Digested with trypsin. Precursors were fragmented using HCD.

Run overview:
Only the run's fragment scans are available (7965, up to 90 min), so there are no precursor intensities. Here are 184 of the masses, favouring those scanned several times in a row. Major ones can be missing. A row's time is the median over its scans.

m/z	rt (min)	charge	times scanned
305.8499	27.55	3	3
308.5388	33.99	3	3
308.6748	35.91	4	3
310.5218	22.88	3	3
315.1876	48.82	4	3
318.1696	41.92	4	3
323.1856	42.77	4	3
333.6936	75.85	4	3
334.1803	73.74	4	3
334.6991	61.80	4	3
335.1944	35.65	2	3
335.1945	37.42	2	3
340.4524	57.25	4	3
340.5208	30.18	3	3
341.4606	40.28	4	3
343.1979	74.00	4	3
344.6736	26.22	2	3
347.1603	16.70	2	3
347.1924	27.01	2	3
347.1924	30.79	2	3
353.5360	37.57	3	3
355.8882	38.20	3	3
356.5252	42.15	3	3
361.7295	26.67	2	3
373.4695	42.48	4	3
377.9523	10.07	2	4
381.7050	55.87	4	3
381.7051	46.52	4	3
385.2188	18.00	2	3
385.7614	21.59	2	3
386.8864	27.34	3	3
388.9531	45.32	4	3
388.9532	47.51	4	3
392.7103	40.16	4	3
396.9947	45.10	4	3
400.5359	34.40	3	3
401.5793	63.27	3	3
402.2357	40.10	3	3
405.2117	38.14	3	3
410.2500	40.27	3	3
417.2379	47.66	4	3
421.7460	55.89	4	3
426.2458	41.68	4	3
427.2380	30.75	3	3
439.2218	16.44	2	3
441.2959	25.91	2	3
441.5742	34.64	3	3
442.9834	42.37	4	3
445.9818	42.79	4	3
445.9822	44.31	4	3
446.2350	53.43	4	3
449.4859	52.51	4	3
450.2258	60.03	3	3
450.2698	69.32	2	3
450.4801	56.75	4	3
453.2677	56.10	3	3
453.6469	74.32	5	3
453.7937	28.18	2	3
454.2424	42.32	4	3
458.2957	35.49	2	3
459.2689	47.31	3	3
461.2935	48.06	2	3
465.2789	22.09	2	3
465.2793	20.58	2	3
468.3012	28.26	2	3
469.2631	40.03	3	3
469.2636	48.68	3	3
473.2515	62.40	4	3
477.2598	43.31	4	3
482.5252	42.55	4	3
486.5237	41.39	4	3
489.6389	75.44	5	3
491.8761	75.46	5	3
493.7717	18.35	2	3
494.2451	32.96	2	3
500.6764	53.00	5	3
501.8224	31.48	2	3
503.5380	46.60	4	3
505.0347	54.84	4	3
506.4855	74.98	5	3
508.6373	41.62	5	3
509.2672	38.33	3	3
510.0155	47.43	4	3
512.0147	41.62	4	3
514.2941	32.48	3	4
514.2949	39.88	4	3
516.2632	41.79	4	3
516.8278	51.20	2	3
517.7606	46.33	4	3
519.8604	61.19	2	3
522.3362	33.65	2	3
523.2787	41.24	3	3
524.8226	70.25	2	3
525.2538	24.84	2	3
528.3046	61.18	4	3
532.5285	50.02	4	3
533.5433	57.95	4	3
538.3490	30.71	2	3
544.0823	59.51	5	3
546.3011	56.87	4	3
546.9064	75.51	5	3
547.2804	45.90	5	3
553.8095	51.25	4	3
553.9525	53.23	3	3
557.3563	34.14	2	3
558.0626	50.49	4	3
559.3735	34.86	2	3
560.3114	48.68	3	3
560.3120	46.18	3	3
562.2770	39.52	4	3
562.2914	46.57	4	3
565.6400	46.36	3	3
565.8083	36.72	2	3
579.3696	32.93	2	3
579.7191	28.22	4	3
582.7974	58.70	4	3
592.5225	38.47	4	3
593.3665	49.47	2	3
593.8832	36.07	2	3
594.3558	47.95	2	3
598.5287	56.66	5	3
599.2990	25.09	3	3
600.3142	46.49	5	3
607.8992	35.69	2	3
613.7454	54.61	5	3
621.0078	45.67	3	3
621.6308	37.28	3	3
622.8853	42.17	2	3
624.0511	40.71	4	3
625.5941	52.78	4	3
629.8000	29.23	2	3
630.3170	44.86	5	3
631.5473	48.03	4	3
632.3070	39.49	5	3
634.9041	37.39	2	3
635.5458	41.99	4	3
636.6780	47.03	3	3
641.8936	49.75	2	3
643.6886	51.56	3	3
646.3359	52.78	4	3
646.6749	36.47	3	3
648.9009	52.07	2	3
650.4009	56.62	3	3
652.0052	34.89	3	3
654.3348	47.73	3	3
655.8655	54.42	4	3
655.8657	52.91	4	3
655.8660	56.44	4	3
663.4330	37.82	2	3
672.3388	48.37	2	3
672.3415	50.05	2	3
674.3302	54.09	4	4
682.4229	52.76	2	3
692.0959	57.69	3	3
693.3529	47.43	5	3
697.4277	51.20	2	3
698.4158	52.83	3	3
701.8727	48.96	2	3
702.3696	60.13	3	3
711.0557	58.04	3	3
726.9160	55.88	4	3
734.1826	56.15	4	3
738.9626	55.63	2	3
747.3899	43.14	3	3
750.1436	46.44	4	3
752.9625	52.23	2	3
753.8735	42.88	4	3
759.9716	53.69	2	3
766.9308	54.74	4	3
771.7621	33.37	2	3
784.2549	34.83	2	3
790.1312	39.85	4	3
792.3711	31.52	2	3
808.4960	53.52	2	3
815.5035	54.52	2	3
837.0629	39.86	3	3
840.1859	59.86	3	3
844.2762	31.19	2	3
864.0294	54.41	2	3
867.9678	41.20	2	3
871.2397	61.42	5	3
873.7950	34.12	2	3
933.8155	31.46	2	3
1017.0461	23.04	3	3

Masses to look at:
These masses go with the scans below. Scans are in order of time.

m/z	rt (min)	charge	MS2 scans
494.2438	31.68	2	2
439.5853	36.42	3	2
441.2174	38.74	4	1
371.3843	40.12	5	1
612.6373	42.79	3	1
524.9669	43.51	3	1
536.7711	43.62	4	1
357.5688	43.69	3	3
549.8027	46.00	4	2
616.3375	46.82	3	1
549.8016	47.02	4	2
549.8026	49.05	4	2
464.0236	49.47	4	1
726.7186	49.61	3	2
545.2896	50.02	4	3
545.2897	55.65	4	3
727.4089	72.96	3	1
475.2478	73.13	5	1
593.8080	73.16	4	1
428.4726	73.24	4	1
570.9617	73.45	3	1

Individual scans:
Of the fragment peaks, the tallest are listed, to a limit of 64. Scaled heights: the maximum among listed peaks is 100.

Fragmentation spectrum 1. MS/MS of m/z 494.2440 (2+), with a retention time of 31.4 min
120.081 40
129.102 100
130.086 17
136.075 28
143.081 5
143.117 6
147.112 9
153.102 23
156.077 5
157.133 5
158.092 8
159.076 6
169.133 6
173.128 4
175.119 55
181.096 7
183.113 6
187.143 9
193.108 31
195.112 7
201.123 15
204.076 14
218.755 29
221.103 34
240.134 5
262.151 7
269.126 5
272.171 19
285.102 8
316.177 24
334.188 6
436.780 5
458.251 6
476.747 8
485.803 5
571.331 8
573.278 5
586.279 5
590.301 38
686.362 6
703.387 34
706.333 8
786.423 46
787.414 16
First choice: no peptide assigned

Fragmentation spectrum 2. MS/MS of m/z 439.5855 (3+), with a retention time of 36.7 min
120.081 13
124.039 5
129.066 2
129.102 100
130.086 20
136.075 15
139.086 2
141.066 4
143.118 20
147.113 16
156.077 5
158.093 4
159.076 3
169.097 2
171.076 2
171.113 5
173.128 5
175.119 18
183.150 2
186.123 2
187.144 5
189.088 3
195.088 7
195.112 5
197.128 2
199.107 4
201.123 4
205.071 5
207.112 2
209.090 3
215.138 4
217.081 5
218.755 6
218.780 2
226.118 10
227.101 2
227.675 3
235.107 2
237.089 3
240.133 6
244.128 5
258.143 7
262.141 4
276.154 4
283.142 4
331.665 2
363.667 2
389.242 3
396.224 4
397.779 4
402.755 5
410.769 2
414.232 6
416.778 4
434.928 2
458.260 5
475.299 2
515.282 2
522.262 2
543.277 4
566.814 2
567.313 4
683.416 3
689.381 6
First choice: AVKDTLGDKIEK
Chance of being right: 99%
Lower-ranked matches: nothing close
Explained peaks: 147.113: y1, 276.154: y2, 389.242: y3, 689.381: y6, 171.113: b2, 414.232: b4, 515.282: b5, 258.143: b5(2+), 129.102: y1-H2O, 130.086: y1-NH3, 396.224: b4-H2O, 199.107: b4-NH3(2+), 143.118: a2, 458.260: int KDTL

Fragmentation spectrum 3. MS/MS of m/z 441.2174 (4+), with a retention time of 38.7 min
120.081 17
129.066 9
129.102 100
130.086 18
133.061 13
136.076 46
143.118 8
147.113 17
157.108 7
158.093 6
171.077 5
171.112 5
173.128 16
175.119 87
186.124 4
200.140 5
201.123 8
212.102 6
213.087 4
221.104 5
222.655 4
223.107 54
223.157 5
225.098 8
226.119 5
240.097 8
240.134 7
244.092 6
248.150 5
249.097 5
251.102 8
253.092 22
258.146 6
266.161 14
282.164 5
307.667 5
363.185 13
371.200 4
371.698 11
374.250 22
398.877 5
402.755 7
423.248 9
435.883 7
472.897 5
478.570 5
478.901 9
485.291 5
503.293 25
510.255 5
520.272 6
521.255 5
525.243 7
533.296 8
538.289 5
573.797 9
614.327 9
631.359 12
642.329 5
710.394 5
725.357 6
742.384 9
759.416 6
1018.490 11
First choice: LSYDHKGSDQQEAKR
Chance of being right: 99%
Lower-ranked matches: nothing close
Explained peaks: 175.119: y1, 374.250: y3, 503.293: y4, 631.359: y5, 759.416: y6, 1018.490: y9, 573.797: y10(2+), 642.329: y11(2+), 521.255: y13(3+), 201.123: b2, 157.108: y1-H2O, 158.093: y1-NH3, 485.291: y4-H2O, 614.327: y5-NH3, 307.667: y5-NH3(2+), 742.384: y6-NH3, 371.200: y6-H2O(2+), 371.698: y6-NH3(2+), 173.128: a2, 136.076: imm Y

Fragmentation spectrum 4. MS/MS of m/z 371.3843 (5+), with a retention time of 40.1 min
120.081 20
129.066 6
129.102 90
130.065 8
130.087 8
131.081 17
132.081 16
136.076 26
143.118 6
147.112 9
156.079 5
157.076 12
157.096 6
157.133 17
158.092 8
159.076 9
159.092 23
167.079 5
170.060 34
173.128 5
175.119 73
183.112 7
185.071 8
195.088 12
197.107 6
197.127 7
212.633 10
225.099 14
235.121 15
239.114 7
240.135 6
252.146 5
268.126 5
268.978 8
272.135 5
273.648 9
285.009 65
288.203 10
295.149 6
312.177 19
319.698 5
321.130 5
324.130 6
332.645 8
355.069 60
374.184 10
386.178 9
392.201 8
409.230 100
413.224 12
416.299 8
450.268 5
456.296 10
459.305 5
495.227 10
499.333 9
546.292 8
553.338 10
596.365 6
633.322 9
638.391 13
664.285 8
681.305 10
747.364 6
First choice: WATHGQPSQLNSHPHR
Chance of being right: 90%
Lower-ranked matches: nothing close
Explained peaks: 175.119: y1, 312.177: y2, 409.230: y3, 546.292: y4, 273.648: y4(2+), 633.322: y5, 747.364: y6, 374.184: y6(2+), 681.305: b6, 158.092: y1-NH3, 295.149: y2-NH3, 392.201: y3-NH3, 268.126: b5-H2O(2+), 664.285: b6-NH3, 332.645: b6-NH3(2+), 159.092: imm W

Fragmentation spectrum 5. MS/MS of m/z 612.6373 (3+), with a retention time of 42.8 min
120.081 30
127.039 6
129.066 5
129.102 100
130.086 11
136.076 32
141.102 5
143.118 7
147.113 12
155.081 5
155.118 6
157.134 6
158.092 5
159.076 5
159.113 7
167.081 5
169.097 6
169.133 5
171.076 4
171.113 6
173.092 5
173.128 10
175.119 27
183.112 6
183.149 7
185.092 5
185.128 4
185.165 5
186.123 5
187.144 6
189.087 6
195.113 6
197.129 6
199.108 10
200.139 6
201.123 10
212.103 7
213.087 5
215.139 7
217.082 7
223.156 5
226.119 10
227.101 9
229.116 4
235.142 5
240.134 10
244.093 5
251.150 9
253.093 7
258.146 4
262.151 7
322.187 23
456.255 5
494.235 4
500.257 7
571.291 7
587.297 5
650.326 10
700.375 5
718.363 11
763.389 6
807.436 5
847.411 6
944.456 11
First choice: HLNEVGLEPEFATHSR
Chance of being right: 99%
Lower-ranked matches: nothing close
Explained peaks: 175.119: y1, 262.151: y2, 500.257: y4, 571.291: y5, 718.363: y6, 847.411: y7, 944.456: y8, 251.150: b2, 494.235: b4, 650.326: b6, 158.092: y1-NH3, 223.156: a2, 120.081: imm F

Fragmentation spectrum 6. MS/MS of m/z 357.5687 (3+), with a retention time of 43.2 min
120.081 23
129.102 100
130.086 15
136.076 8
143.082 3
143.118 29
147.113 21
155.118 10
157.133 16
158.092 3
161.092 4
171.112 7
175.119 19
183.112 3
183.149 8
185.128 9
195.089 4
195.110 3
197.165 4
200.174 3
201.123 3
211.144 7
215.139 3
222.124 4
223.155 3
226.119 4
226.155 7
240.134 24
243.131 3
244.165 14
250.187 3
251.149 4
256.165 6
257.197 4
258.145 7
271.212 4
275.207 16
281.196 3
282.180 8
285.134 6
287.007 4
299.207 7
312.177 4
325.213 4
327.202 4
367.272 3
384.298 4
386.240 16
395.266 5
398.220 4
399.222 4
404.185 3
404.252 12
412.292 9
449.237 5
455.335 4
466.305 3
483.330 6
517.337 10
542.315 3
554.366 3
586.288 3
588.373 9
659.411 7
First choice: KVALAAIEKK
Chance of being right: 99%
Lower-ranked matches: nothing close
Explained peaks: 147.113: y1, 275.207: y2, 404.252: y3, 517.337: y4, 588.373: y5, 659.411: y6, 299.207: b3, 412.292: b4, 483.330: b5, 554.366: b6, 129.102: y1-H2O, 130.086: y1-NH3, 257.197: y2-H2O, 386.240: y3-H2O, 211.144: b2-NH3, 281.196: b3-H2O, 282.180: b3-NH3, 395.266: b4-NH3, 466.305: b5-NH3, 200.174: a2, 271.212: a3, 384.298: a4, 455.335: a5, 256.165: int ALA, 327.202: int ALAA

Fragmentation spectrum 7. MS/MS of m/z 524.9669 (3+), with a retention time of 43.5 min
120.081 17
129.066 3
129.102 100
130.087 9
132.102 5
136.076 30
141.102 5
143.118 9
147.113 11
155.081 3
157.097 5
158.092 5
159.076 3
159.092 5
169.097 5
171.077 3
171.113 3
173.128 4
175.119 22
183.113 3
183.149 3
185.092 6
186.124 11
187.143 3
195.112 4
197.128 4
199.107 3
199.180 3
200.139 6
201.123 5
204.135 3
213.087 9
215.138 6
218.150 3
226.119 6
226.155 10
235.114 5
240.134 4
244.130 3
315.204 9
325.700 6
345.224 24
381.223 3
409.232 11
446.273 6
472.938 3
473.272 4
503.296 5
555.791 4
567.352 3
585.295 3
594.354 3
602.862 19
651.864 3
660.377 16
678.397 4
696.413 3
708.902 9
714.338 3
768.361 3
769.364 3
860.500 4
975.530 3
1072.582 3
First choice: GVPDAKIRIYDLGR
Chance of being right: 99%
Lower-ranked matches: nothing close
Explained peaks: 175.119: y1, 345.224: y3, 503.296: y8(2+), 602.862: y10(2+), 660.377: y11(2+), 708.902: y12(2+), 472.938: y12(3+), 157.097: b2, 158.092: y1-NH3, 594.354: y10-NH3(2+), 651.864: y11-NH3(2+), 129.102: a2, 226.155: a3, 143.118: int LG-CO, 171.113: int LG, 185.092: int PD-CO, 197.128: int VP, 200.139: int AK, 213.087: int PD, 136.076: imm Y, 473.272: y12(3+) iso1

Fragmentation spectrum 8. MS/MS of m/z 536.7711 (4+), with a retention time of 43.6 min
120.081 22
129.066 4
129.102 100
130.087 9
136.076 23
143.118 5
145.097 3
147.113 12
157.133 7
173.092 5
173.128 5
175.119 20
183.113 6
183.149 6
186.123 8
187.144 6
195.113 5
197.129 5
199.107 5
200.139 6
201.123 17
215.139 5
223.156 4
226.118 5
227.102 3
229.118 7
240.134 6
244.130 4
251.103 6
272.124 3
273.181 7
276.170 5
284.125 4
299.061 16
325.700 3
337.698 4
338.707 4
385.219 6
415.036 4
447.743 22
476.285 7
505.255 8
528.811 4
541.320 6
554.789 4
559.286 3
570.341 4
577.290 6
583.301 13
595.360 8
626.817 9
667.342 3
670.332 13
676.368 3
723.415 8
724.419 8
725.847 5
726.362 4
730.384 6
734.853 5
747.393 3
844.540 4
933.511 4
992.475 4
First choice: FKDSVVESSGVDFSDRLTR
Chance of being right: 99%
Lower-ranked matches: nothing close
Explained peaks: 175.119: y1, 273.181: y4(2+), 447.743: y7(2+), 505.255: y8(2+), 554.789: y9(2+), 583.301: y10(2+), 626.817: y11(2+), 670.332: y12(2+), 734.853: y13(2+), 276.170: b2, 577.290: b5, 676.368: b6, 186.123: y3-H2O(2+), 730.384: y6-NH3, 992.475: y8-NH3, 725.847: y13-H2O(2+), 559.286: b5-H2O, 226.118: int SGV-H2O, 244.130: int SGV, 272.124: int GVD, 385.219: int DRL, 120.081: imm F

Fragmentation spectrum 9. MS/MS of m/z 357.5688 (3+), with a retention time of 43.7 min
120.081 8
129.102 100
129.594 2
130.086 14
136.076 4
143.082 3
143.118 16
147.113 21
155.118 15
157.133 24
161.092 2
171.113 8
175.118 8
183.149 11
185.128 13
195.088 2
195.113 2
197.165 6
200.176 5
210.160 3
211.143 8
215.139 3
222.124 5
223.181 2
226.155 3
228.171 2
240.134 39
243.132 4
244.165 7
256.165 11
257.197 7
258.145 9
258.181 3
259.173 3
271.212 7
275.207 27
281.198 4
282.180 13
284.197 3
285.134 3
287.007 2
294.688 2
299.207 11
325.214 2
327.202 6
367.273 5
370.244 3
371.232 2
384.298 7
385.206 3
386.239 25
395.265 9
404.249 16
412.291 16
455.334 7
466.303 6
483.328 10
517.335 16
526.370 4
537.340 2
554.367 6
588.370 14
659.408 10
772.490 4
Same precursor as scan 6. Recurring here: scan 6's b5, b6, y1, y2, y3, y4, y5 and y6.
First choice: KVALAAIEKK
Chance of being right: 99%
Lower-ranked matches: nothing close
Explained peaks: 147.113: y1, 275.207: y2, 404.249: y3, 517.335: y4, 259.173: y4(2+), 588.370: y5, 294.688: y5(2+), 659.408: y6, 772.490: y7, 228.171: b2, 299.207: b3, 412.291: b4, 483.328: b5, 554.367: b6, 129.102: y1-H2O, 130.086: y1-NH3, 257.197: y2-H2O, 258.181: y2-NH3, 129.594: y2-NH3(2+), 386.239: y3-H2O, 210.160: b2-H2O, 211.143: b2-NH3, 281.198: b3-H2O, 282.180: b3-NH3, 395.265: b4-NH3, 466.303: b5-NH3, 537.340: b6-NH3, 200.176: a2, 271.212: a3, 384.298: a4, 455.334: a5, 526.370: a6, 143.082: int AA, 143.118: int VA-CO, 157.133: int AL-CO, 171.113: int VA, 185.128: int AL, 215.139: int IE-CO, 240.134: int EK-H2O, 243.132: int IE, 256.165: int ALA, 258.145: int EK, 284.197: int VAL, 327.202: int ALAA, 371.232: int IEK, 385.206: int AAIE

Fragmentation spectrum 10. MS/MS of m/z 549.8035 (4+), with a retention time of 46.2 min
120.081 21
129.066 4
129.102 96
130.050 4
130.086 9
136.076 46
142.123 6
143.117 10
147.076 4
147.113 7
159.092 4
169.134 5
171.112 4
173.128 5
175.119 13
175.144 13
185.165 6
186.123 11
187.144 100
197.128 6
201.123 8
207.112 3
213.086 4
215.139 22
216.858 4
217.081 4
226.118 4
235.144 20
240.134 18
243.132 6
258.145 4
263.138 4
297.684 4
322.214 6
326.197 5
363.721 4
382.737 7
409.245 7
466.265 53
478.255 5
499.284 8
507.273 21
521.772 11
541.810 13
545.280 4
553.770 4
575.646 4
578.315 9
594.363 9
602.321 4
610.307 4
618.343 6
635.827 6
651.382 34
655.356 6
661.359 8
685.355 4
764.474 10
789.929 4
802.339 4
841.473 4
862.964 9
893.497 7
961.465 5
First choice: no confident match

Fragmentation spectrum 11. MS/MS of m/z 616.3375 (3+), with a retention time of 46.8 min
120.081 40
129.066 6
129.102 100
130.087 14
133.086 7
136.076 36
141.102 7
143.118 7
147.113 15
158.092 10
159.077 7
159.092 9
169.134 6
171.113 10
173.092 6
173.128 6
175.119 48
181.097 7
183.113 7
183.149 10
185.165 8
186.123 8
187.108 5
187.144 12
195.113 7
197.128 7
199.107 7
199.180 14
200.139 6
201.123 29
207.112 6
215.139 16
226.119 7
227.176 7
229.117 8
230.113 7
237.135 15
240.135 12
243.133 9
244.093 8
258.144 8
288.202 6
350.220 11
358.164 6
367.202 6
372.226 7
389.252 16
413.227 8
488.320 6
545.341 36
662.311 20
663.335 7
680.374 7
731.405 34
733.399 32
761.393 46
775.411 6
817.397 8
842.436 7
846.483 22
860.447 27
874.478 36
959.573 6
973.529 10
First choice: VARDYGVLLEDAGVTLR
Chance of being right: 99%
Lower-ranked matches: nothing close
Explained peaks: 175.119: y1, 288.202: y2, 389.252: y3, 488.320: y4, 545.341: y5, 731.405: y7, 860.447: y8, 973.529: y9, 171.113: b2, 761.393: b7, 874.478: b8, 158.092: y1-NH3, 372.226: y3-NH3, 186.123: y3-H2O(2+), 842.436: y8-H2O, 143.118: a2, 733.399: a7, 846.483: a8, 240.135: int GVT-H2O, 244.093: int DAG, 258.144: int GVT, 358.164: int LED, 136.076: imm Y

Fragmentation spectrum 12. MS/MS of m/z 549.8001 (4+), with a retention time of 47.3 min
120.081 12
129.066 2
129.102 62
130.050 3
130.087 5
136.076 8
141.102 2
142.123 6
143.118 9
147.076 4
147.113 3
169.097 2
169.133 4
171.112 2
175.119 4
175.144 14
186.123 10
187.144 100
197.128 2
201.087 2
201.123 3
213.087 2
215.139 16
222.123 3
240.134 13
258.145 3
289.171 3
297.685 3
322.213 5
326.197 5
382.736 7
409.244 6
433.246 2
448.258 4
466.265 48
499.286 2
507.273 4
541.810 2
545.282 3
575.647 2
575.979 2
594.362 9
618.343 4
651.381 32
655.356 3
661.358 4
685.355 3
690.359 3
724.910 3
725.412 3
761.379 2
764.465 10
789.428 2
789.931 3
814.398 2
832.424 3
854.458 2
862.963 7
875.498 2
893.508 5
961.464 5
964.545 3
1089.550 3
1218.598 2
First choice: VASFGRETLQRAGLYSLATR
Chance of being right: 50%
Lower-ranked matches: nothing close
Explained peaks: 175.119: y1, 725.412: y13(2+), 789.931: y14(2+), 507.273: y18(4+), 171.112: b2, 258.145: b3, 618.343: b6, 545.282: b10(2+), 240.134: b3-H2O, 143.118: a2, 120.081: imm F, 136.076: imm Y

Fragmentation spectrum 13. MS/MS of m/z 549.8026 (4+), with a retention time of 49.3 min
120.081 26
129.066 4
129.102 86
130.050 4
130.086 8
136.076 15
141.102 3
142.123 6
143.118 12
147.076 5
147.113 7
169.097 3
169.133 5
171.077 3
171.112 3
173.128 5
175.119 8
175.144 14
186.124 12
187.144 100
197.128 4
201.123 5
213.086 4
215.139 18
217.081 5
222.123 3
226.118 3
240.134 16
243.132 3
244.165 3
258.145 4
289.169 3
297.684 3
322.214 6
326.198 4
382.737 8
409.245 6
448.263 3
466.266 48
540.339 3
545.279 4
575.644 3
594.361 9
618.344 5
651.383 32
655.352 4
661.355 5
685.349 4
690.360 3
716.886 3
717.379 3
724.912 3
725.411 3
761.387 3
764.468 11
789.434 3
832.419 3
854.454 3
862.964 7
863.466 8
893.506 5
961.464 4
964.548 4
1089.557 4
First choice: VASFGRETLQRAGLYSLATR
Chance of being right: 55%
Lower-ranked matches: nothing close
Explained peaks: 175.119: y1, 725.411: y13(2+), 171.112: b2, 258.145: b3, 1089.557: b10, 863.466: y8-NH3, 240.134: b3-H2O, 143.118: a2, 120.081: imm F, 136.076: imm Y

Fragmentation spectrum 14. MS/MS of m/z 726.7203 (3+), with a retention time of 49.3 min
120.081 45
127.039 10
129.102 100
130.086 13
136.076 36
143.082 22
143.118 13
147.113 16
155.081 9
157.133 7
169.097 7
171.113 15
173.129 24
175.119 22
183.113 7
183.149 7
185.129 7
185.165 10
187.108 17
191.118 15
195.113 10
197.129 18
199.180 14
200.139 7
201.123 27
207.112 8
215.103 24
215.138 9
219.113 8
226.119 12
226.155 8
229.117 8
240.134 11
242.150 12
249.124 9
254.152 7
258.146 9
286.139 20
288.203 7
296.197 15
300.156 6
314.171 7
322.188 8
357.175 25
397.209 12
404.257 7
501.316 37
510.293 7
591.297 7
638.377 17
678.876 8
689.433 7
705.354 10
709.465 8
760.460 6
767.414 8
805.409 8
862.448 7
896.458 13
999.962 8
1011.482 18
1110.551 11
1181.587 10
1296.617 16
First choice: AAVDVLSLIDAVDEEHPRTK
Chance of being right: 99%
Lower-ranked matches: nothing close
Explained peaks: 147.113: y1, 404.257: y3, 501.316: y4, 638.377: y5, 767.414: y6, 896.458: y7, 1011.482: y8, 1110.551: y9, 1181.587: y10, 591.297: y10(2+), 1296.617: y11, 705.354: y12(2+), 805.409: y14(2+), 143.082: b2, 242.150: b3, 357.175: b4, 129.102: y1-H2O, 130.086: y1-NH3, 286.139: int AVD, 300.156: int IDA, 314.171: int VDV

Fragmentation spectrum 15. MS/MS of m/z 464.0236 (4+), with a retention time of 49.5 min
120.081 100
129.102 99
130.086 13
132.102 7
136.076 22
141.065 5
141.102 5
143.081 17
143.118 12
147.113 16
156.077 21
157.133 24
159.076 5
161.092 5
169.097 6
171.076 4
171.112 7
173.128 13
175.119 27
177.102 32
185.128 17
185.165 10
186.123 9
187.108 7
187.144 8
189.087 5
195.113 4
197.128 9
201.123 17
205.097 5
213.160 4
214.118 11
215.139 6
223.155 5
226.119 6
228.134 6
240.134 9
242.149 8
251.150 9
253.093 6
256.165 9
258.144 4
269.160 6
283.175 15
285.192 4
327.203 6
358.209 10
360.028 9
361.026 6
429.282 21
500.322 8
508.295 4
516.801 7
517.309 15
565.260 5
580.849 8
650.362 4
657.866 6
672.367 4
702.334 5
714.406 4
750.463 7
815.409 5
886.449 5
First choice: LAAAVLGGVDHVHIAPGKK
Chance of being right: 99%
Lower-ranked matches: nothing close
Explained peaks: 147.113: y1, 429.282: y4, 500.322: y5, 750.463: y7, 657.866: y13(2+), 714.406: y14(2+), 185.128: b2, 256.165: b3, 327.203: b4, 129.102: y1-H2O, 130.086: y1-NH3, 242.149: y5-NH3(2+), 157.133: a2

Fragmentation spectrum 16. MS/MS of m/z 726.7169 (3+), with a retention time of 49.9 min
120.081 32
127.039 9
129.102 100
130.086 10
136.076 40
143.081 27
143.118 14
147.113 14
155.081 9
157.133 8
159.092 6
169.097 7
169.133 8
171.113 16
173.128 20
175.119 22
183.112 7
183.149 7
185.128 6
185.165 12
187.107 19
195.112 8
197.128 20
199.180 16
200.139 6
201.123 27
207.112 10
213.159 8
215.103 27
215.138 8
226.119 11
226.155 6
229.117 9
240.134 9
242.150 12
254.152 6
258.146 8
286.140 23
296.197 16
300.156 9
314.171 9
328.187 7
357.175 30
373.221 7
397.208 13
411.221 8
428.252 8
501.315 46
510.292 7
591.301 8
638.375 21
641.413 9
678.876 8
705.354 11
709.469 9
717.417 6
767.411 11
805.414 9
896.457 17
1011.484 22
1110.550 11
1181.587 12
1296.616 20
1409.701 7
The same precursor as scan 14. The peaks in common include scan 14's y7, y8, y9, y10, y10(2+), y11, y12(2+) and y14(2+).
First choice: AAVDVLSLIDAVDEEHPRTK
Chance of being right: 99%
Lower-ranked matches: nothing close
Explained peaks: 147.113: y1, 501.315: y4, 638.375: y5, 767.411: y6, 896.457: y7, 1011.484: y8, 1110.550: y9, 1181.587: y10, 591.301: y10(2+), 1296.616: y11, 1409.701: y12, 705.354: y12(2+), 805.414: y14(2+), 143.081: b2, 242.150: b3, 357.175: b4, 129.102: y1-H2O, 130.086: y1-NH3, 286.140: int AVD, 300.156: int IDA, 314.171: int VDV, 328.187: int DVL

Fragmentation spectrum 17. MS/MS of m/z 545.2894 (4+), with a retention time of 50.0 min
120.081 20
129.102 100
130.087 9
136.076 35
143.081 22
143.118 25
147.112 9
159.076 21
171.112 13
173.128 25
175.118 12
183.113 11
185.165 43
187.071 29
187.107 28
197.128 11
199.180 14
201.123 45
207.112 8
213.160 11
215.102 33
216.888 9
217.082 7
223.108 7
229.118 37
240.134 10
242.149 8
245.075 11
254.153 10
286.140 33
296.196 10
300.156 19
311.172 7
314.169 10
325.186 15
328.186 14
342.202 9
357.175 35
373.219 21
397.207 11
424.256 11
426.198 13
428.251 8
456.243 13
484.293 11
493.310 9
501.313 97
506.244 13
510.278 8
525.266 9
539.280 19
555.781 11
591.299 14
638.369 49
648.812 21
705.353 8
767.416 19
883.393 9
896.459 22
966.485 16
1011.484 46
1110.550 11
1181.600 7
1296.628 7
Same neutral mass as scan 16, at another charge and at about the same time. Shared peaks include that scan's y6, y7, y8, y9, y10, y10(2+), y11 and y12(2+).
First choice: AAVDVLSLIDAVDEEHPRTK
Chance of being right: 99%
Lower-ranked matches: nothing close
Explained peaks: 147.112: y1, 501.313: y4, 638.369: y5, 767.416: y6, 896.459: y7, 1011.484: y8, 506.244: y8(2+), 1110.550: y9, 555.781: y9(2+), 1181.600: y10, 591.299: y10(2+), 1296.628: y11, 648.812: y11(2+), 705.353: y12(2+), 143.081: b2, 242.149: b3, 357.175: b4, 456.243: b5, 129.102: y1-H2O, 130.087: y1-NH3, 484.293: y4-NH3, 311.172: y5-NH3(2+), 428.251: a5, 286.140: int AVD, 300.156: int IDA, 314.169: int VDV, 328.186: int DVL, 342.202: int LID

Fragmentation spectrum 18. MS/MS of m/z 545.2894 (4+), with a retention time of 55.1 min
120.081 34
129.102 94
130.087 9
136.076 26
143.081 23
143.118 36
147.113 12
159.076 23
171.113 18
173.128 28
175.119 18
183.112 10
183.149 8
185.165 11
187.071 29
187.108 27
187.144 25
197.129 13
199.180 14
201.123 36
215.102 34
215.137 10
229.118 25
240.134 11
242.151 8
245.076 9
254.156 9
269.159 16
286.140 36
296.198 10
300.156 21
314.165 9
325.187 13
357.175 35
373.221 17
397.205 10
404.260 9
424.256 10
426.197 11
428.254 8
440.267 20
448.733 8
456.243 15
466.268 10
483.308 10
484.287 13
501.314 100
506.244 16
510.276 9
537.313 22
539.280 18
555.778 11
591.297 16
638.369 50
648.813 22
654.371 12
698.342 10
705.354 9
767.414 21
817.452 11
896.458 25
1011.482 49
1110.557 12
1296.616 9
The same precursor as scan 17, but 5 min later. Shared peaks include that scan's y8, y8(2+), y9, y9(2+), y10(2+), y11, y11(2+) and y12(2+).
First choice: AAVDVLSLIDAVDEEHPRTK
Chance of being right: 99%
Lower-ranked matches: nothing close
Explained peaks: 147.113: y1, 404.260: y3, 501.314: y4, 638.369: y5, 767.414: y6, 896.458: y7, 448.733: y7(2+), 1011.482: y8, 506.244: y8(2+), 1110.557: y9, 555.778: y9(2+), 591.297: y10(2+), 1296.616: y11, 648.813: y11(2+), 705.354: y12(2+), 143.081: b2, 242.151: b3, 357.175: b4, 456.243: b5, 129.102: y1-H2O, 130.087: y1-NH3, 483.308: y4-H2O, 484.287: y4-NH3, 286.140: int AVD, 300.156: int IDA

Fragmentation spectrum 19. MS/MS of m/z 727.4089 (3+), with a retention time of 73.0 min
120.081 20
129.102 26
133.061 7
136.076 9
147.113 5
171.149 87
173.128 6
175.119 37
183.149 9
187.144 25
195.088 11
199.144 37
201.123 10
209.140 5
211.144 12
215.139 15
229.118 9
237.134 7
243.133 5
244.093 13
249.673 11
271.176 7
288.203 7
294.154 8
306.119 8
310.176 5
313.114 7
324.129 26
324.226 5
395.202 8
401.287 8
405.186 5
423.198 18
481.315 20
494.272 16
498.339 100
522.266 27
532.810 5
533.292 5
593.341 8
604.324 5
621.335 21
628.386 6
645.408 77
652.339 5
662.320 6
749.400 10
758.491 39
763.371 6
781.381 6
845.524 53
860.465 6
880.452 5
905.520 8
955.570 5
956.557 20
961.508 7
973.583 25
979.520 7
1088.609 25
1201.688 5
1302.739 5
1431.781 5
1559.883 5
First choice: VVEGHVKETIDQSLFPLLR
Chance of being right: 99%
Lower-ranked matches: nothing close
Explained peaks: 175.119: y1, 288.203: y2, 401.287: y3, 498.339: y4, 249.673: y4(2+), 645.408: y5, 758.491: y6, 845.524: y7, 973.583: y8, 1088.609: y9, 1201.688: y10, 1302.739: y11, 1431.781: y12, 1559.883: y13, 199.144: b2, 522.266: b5, 621.335: b6, 979.520: b9, 604.324: b11(2+), 271.176: y2-NH3, 481.315: y4-NH3, 628.386: y5-NH3, 955.570: y8-H2O, 956.557: y8-NH3, 310.176: b3-H2O, 860.465: b8-H2O, 961.508: b9-H2O, 171.149: a2, 494.272: a5, 593.341: a6, 173.128: int SL-CO, 183.149: int PL-CO, 187.144: int TI-CO, 195.088: int GH, 201.123: int SL, 209.140: int HV-CO, 211.144: int PL, 215.139: int TI, 229.118: int VE, 237.134: int HV, 244.093: int DQ, 294.154: int GHV, 306.119: int EGH-H2O, 324.129: int EGH, 324.226: int PLL, 423.198: int VEGH, 120.081: imm F

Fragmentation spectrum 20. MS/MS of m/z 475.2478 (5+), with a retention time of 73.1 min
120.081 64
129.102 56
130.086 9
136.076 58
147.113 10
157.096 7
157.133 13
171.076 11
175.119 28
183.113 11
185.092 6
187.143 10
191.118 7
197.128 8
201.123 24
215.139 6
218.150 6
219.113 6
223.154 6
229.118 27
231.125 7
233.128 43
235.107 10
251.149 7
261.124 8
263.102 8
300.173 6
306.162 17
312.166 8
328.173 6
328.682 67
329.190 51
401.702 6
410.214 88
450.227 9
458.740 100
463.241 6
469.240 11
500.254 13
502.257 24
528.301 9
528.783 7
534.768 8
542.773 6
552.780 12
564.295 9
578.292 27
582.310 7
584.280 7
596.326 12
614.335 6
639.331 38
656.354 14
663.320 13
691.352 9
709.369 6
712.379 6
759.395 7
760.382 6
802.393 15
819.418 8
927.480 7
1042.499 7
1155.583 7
First choice: LDSQKHIDFALTSPYGGGRPGR
Chance of being right: 99%
Lower-ranked matches: nothing close
Explained peaks: 175.119: y1, 329.190: y3, 300.173: y6(2+), 656.354: y7, 328.682: y7(2+), 819.418: y8, 410.214: y8(2+), 458.740: y9(2+), 306.162: y9(3+), 502.257: y10(2+), 552.780: y11(2+), 229.118: b2, 469.240: b8(2+), 542.773: b9(2+), 1155.583: b10, 578.292: b10(2+), 312.166: y3-NH3, 582.310: y6-NH3, 639.331: y7-NH3, 802.393: y8-NH3, 401.702: y8-NH3(2+), 450.227: y9-NH3(2+), 691.352: b6-H2O, 201.123: a2, 157.096: int SP-CO, 185.092: int SP, 187.143: int LT-CO, 191.118: int FA-CO, 197.128: int LT-H2O, 215.139: int LT, 219.113: int FA, 223.154: int HI-CO, 233.128: int PY-CO, 235.107: int DF-CO, 251.149: int HI, 261.124: int PY, 263.102: int DF, 328.173: int GGGR, 120.081: imm F, 136.076: imm Y

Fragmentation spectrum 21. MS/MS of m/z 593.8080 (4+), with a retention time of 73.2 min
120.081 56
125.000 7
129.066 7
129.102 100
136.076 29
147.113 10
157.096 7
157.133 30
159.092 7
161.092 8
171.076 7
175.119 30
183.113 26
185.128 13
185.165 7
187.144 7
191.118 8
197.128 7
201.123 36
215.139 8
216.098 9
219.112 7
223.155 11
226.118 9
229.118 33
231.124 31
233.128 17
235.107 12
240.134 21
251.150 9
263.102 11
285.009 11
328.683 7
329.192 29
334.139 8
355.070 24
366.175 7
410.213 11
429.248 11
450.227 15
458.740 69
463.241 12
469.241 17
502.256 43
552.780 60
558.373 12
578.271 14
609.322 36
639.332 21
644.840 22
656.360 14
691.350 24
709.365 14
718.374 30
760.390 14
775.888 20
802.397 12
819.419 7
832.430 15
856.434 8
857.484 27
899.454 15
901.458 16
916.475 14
Same neutral mass as scan 20, in a different charge state and at about the same time. Shared peaks include that scan's y3, y7, y7(2+), y8, y8(2+), y9(2+), y10(2+) and y11(2+).
First choice: LDSQKHIDFALTSPYGGGRPGR
Chance of being right: 99%
Lower-ranked matches: nothing close
Explained peaks: 175.119: y1, 329.192: y3, 656.360: y7, 328.683: y7(2+), 819.419: y8, 410.213: y8(2+), 916.475: y9, 458.740: y9(2+), 502.256: y10(2+), 552.780: y11(2+), 609.322: y12(2+), 644.840: y13(2+), 718.374: y14(2+), 775.888: y15(2+), 832.430: y16(2+), 229.118: b2, 709.365: b6, 469.241: b8(2+), 639.332: y7-NH3, 802.397: y8-NH3, 899.454: y9-NH3, 450.227: y9-NH3(2+), 691.350: b6-H2O, 201.123: a2, 157.133: int AL-CO, 185.128: int AL, 187.144: int LT-CO, 191.118: int FA-CO, 197.128: int LT-H2O, 215.139: int LT, 216.098: int SQ, 219.112: int FA, 223.155: int HI-CO, 235.107: int DF-CO, 251.150: int HI, 263.102: int DF, 334.139: int DFA, 366.175: int HID, 120.081: imm F, 136.076: imm Y

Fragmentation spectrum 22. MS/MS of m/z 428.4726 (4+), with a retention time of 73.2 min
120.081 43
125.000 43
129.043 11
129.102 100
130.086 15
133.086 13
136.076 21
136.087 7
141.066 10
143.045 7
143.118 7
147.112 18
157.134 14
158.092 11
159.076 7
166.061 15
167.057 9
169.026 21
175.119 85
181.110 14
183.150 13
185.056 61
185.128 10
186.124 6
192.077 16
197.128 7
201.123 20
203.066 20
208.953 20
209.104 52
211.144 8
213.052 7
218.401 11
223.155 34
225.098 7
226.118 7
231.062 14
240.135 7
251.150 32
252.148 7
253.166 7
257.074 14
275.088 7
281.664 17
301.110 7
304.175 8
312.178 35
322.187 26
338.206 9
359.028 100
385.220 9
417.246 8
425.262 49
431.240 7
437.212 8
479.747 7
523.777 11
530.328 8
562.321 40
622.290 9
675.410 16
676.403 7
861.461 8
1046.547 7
First choice: M[+15.9949]ASSKTITIPCHHIR
Chance of being right: 40%
Lower-ranked matches: ASTSSSSTATHPKRHR 5%
Explained peaks (top candidate): 175.119: y1, 425.262: y3, 562.321: y4, 281.664: y4(2+), 622.290: b6, 1046.547: b10, 523.777: b10(2+), 158.092: y1-NH3

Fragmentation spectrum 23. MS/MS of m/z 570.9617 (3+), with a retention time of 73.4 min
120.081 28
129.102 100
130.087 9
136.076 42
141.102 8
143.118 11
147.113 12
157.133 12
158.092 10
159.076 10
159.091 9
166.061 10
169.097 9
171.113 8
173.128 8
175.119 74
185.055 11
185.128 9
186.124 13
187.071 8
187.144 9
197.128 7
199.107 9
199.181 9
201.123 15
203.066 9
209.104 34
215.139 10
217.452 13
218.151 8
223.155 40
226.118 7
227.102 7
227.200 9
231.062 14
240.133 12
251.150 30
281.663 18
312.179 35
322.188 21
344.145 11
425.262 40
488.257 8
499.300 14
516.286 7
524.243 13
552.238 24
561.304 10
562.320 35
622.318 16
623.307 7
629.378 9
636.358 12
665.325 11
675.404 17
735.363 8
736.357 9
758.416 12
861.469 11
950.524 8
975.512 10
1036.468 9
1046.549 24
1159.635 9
First choice: RNHSQESLELNVQR via the M+1 peak
Chance of being right: 75%
Lower-ranked matches: nothing close
Explained peaks: 175.119: y1, 516.286: y4, 629.378: y5, 758.416: y6, 623.307: b5, 158.092: y1-NH3

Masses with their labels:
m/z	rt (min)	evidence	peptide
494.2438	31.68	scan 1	not assigned
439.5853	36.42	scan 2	AVKDTLGDKIEK
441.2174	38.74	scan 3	LSYDHKGSDQQEAKR
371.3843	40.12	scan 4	WATHGQPSQLNSHPHR
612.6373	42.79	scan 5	HLNEVGLEPEFATHSR
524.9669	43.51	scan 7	GVPDAKIRIYDLGR
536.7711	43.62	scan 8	FKDSVVESSGVDFSDRLTR
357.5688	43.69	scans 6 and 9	KVALAAIEKK
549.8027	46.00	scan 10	not assigned
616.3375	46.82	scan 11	VARDYGVLLEDAGVTLR
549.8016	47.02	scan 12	VASFGRETLQRAGLYSLATR (only a guess)
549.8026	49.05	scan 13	VASFGRETLQRAGLYSLATR (uncertain)
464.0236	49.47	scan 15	LAAAVLGGVDHVHIAPGKK
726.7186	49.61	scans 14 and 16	AAVDVLSLIDAVDEEHPRTK
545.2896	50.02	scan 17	AAVDVLSLIDAVDEEHPRTK
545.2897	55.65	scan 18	AAVDVLSLIDAVDEEHPRTK
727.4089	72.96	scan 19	VVEGHVKETIDQSLFPLLR
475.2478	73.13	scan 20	LDSQKHIDFALTSPYGGGRPGR
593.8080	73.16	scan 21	LDSQKHIDFALTSPYGGGRPGR
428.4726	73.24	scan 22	M[+15.9949]ASSKTITIPCHHIR (only a guess)
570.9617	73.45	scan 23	RNHSQESLELNVQR via the M+1 peak (uncertain)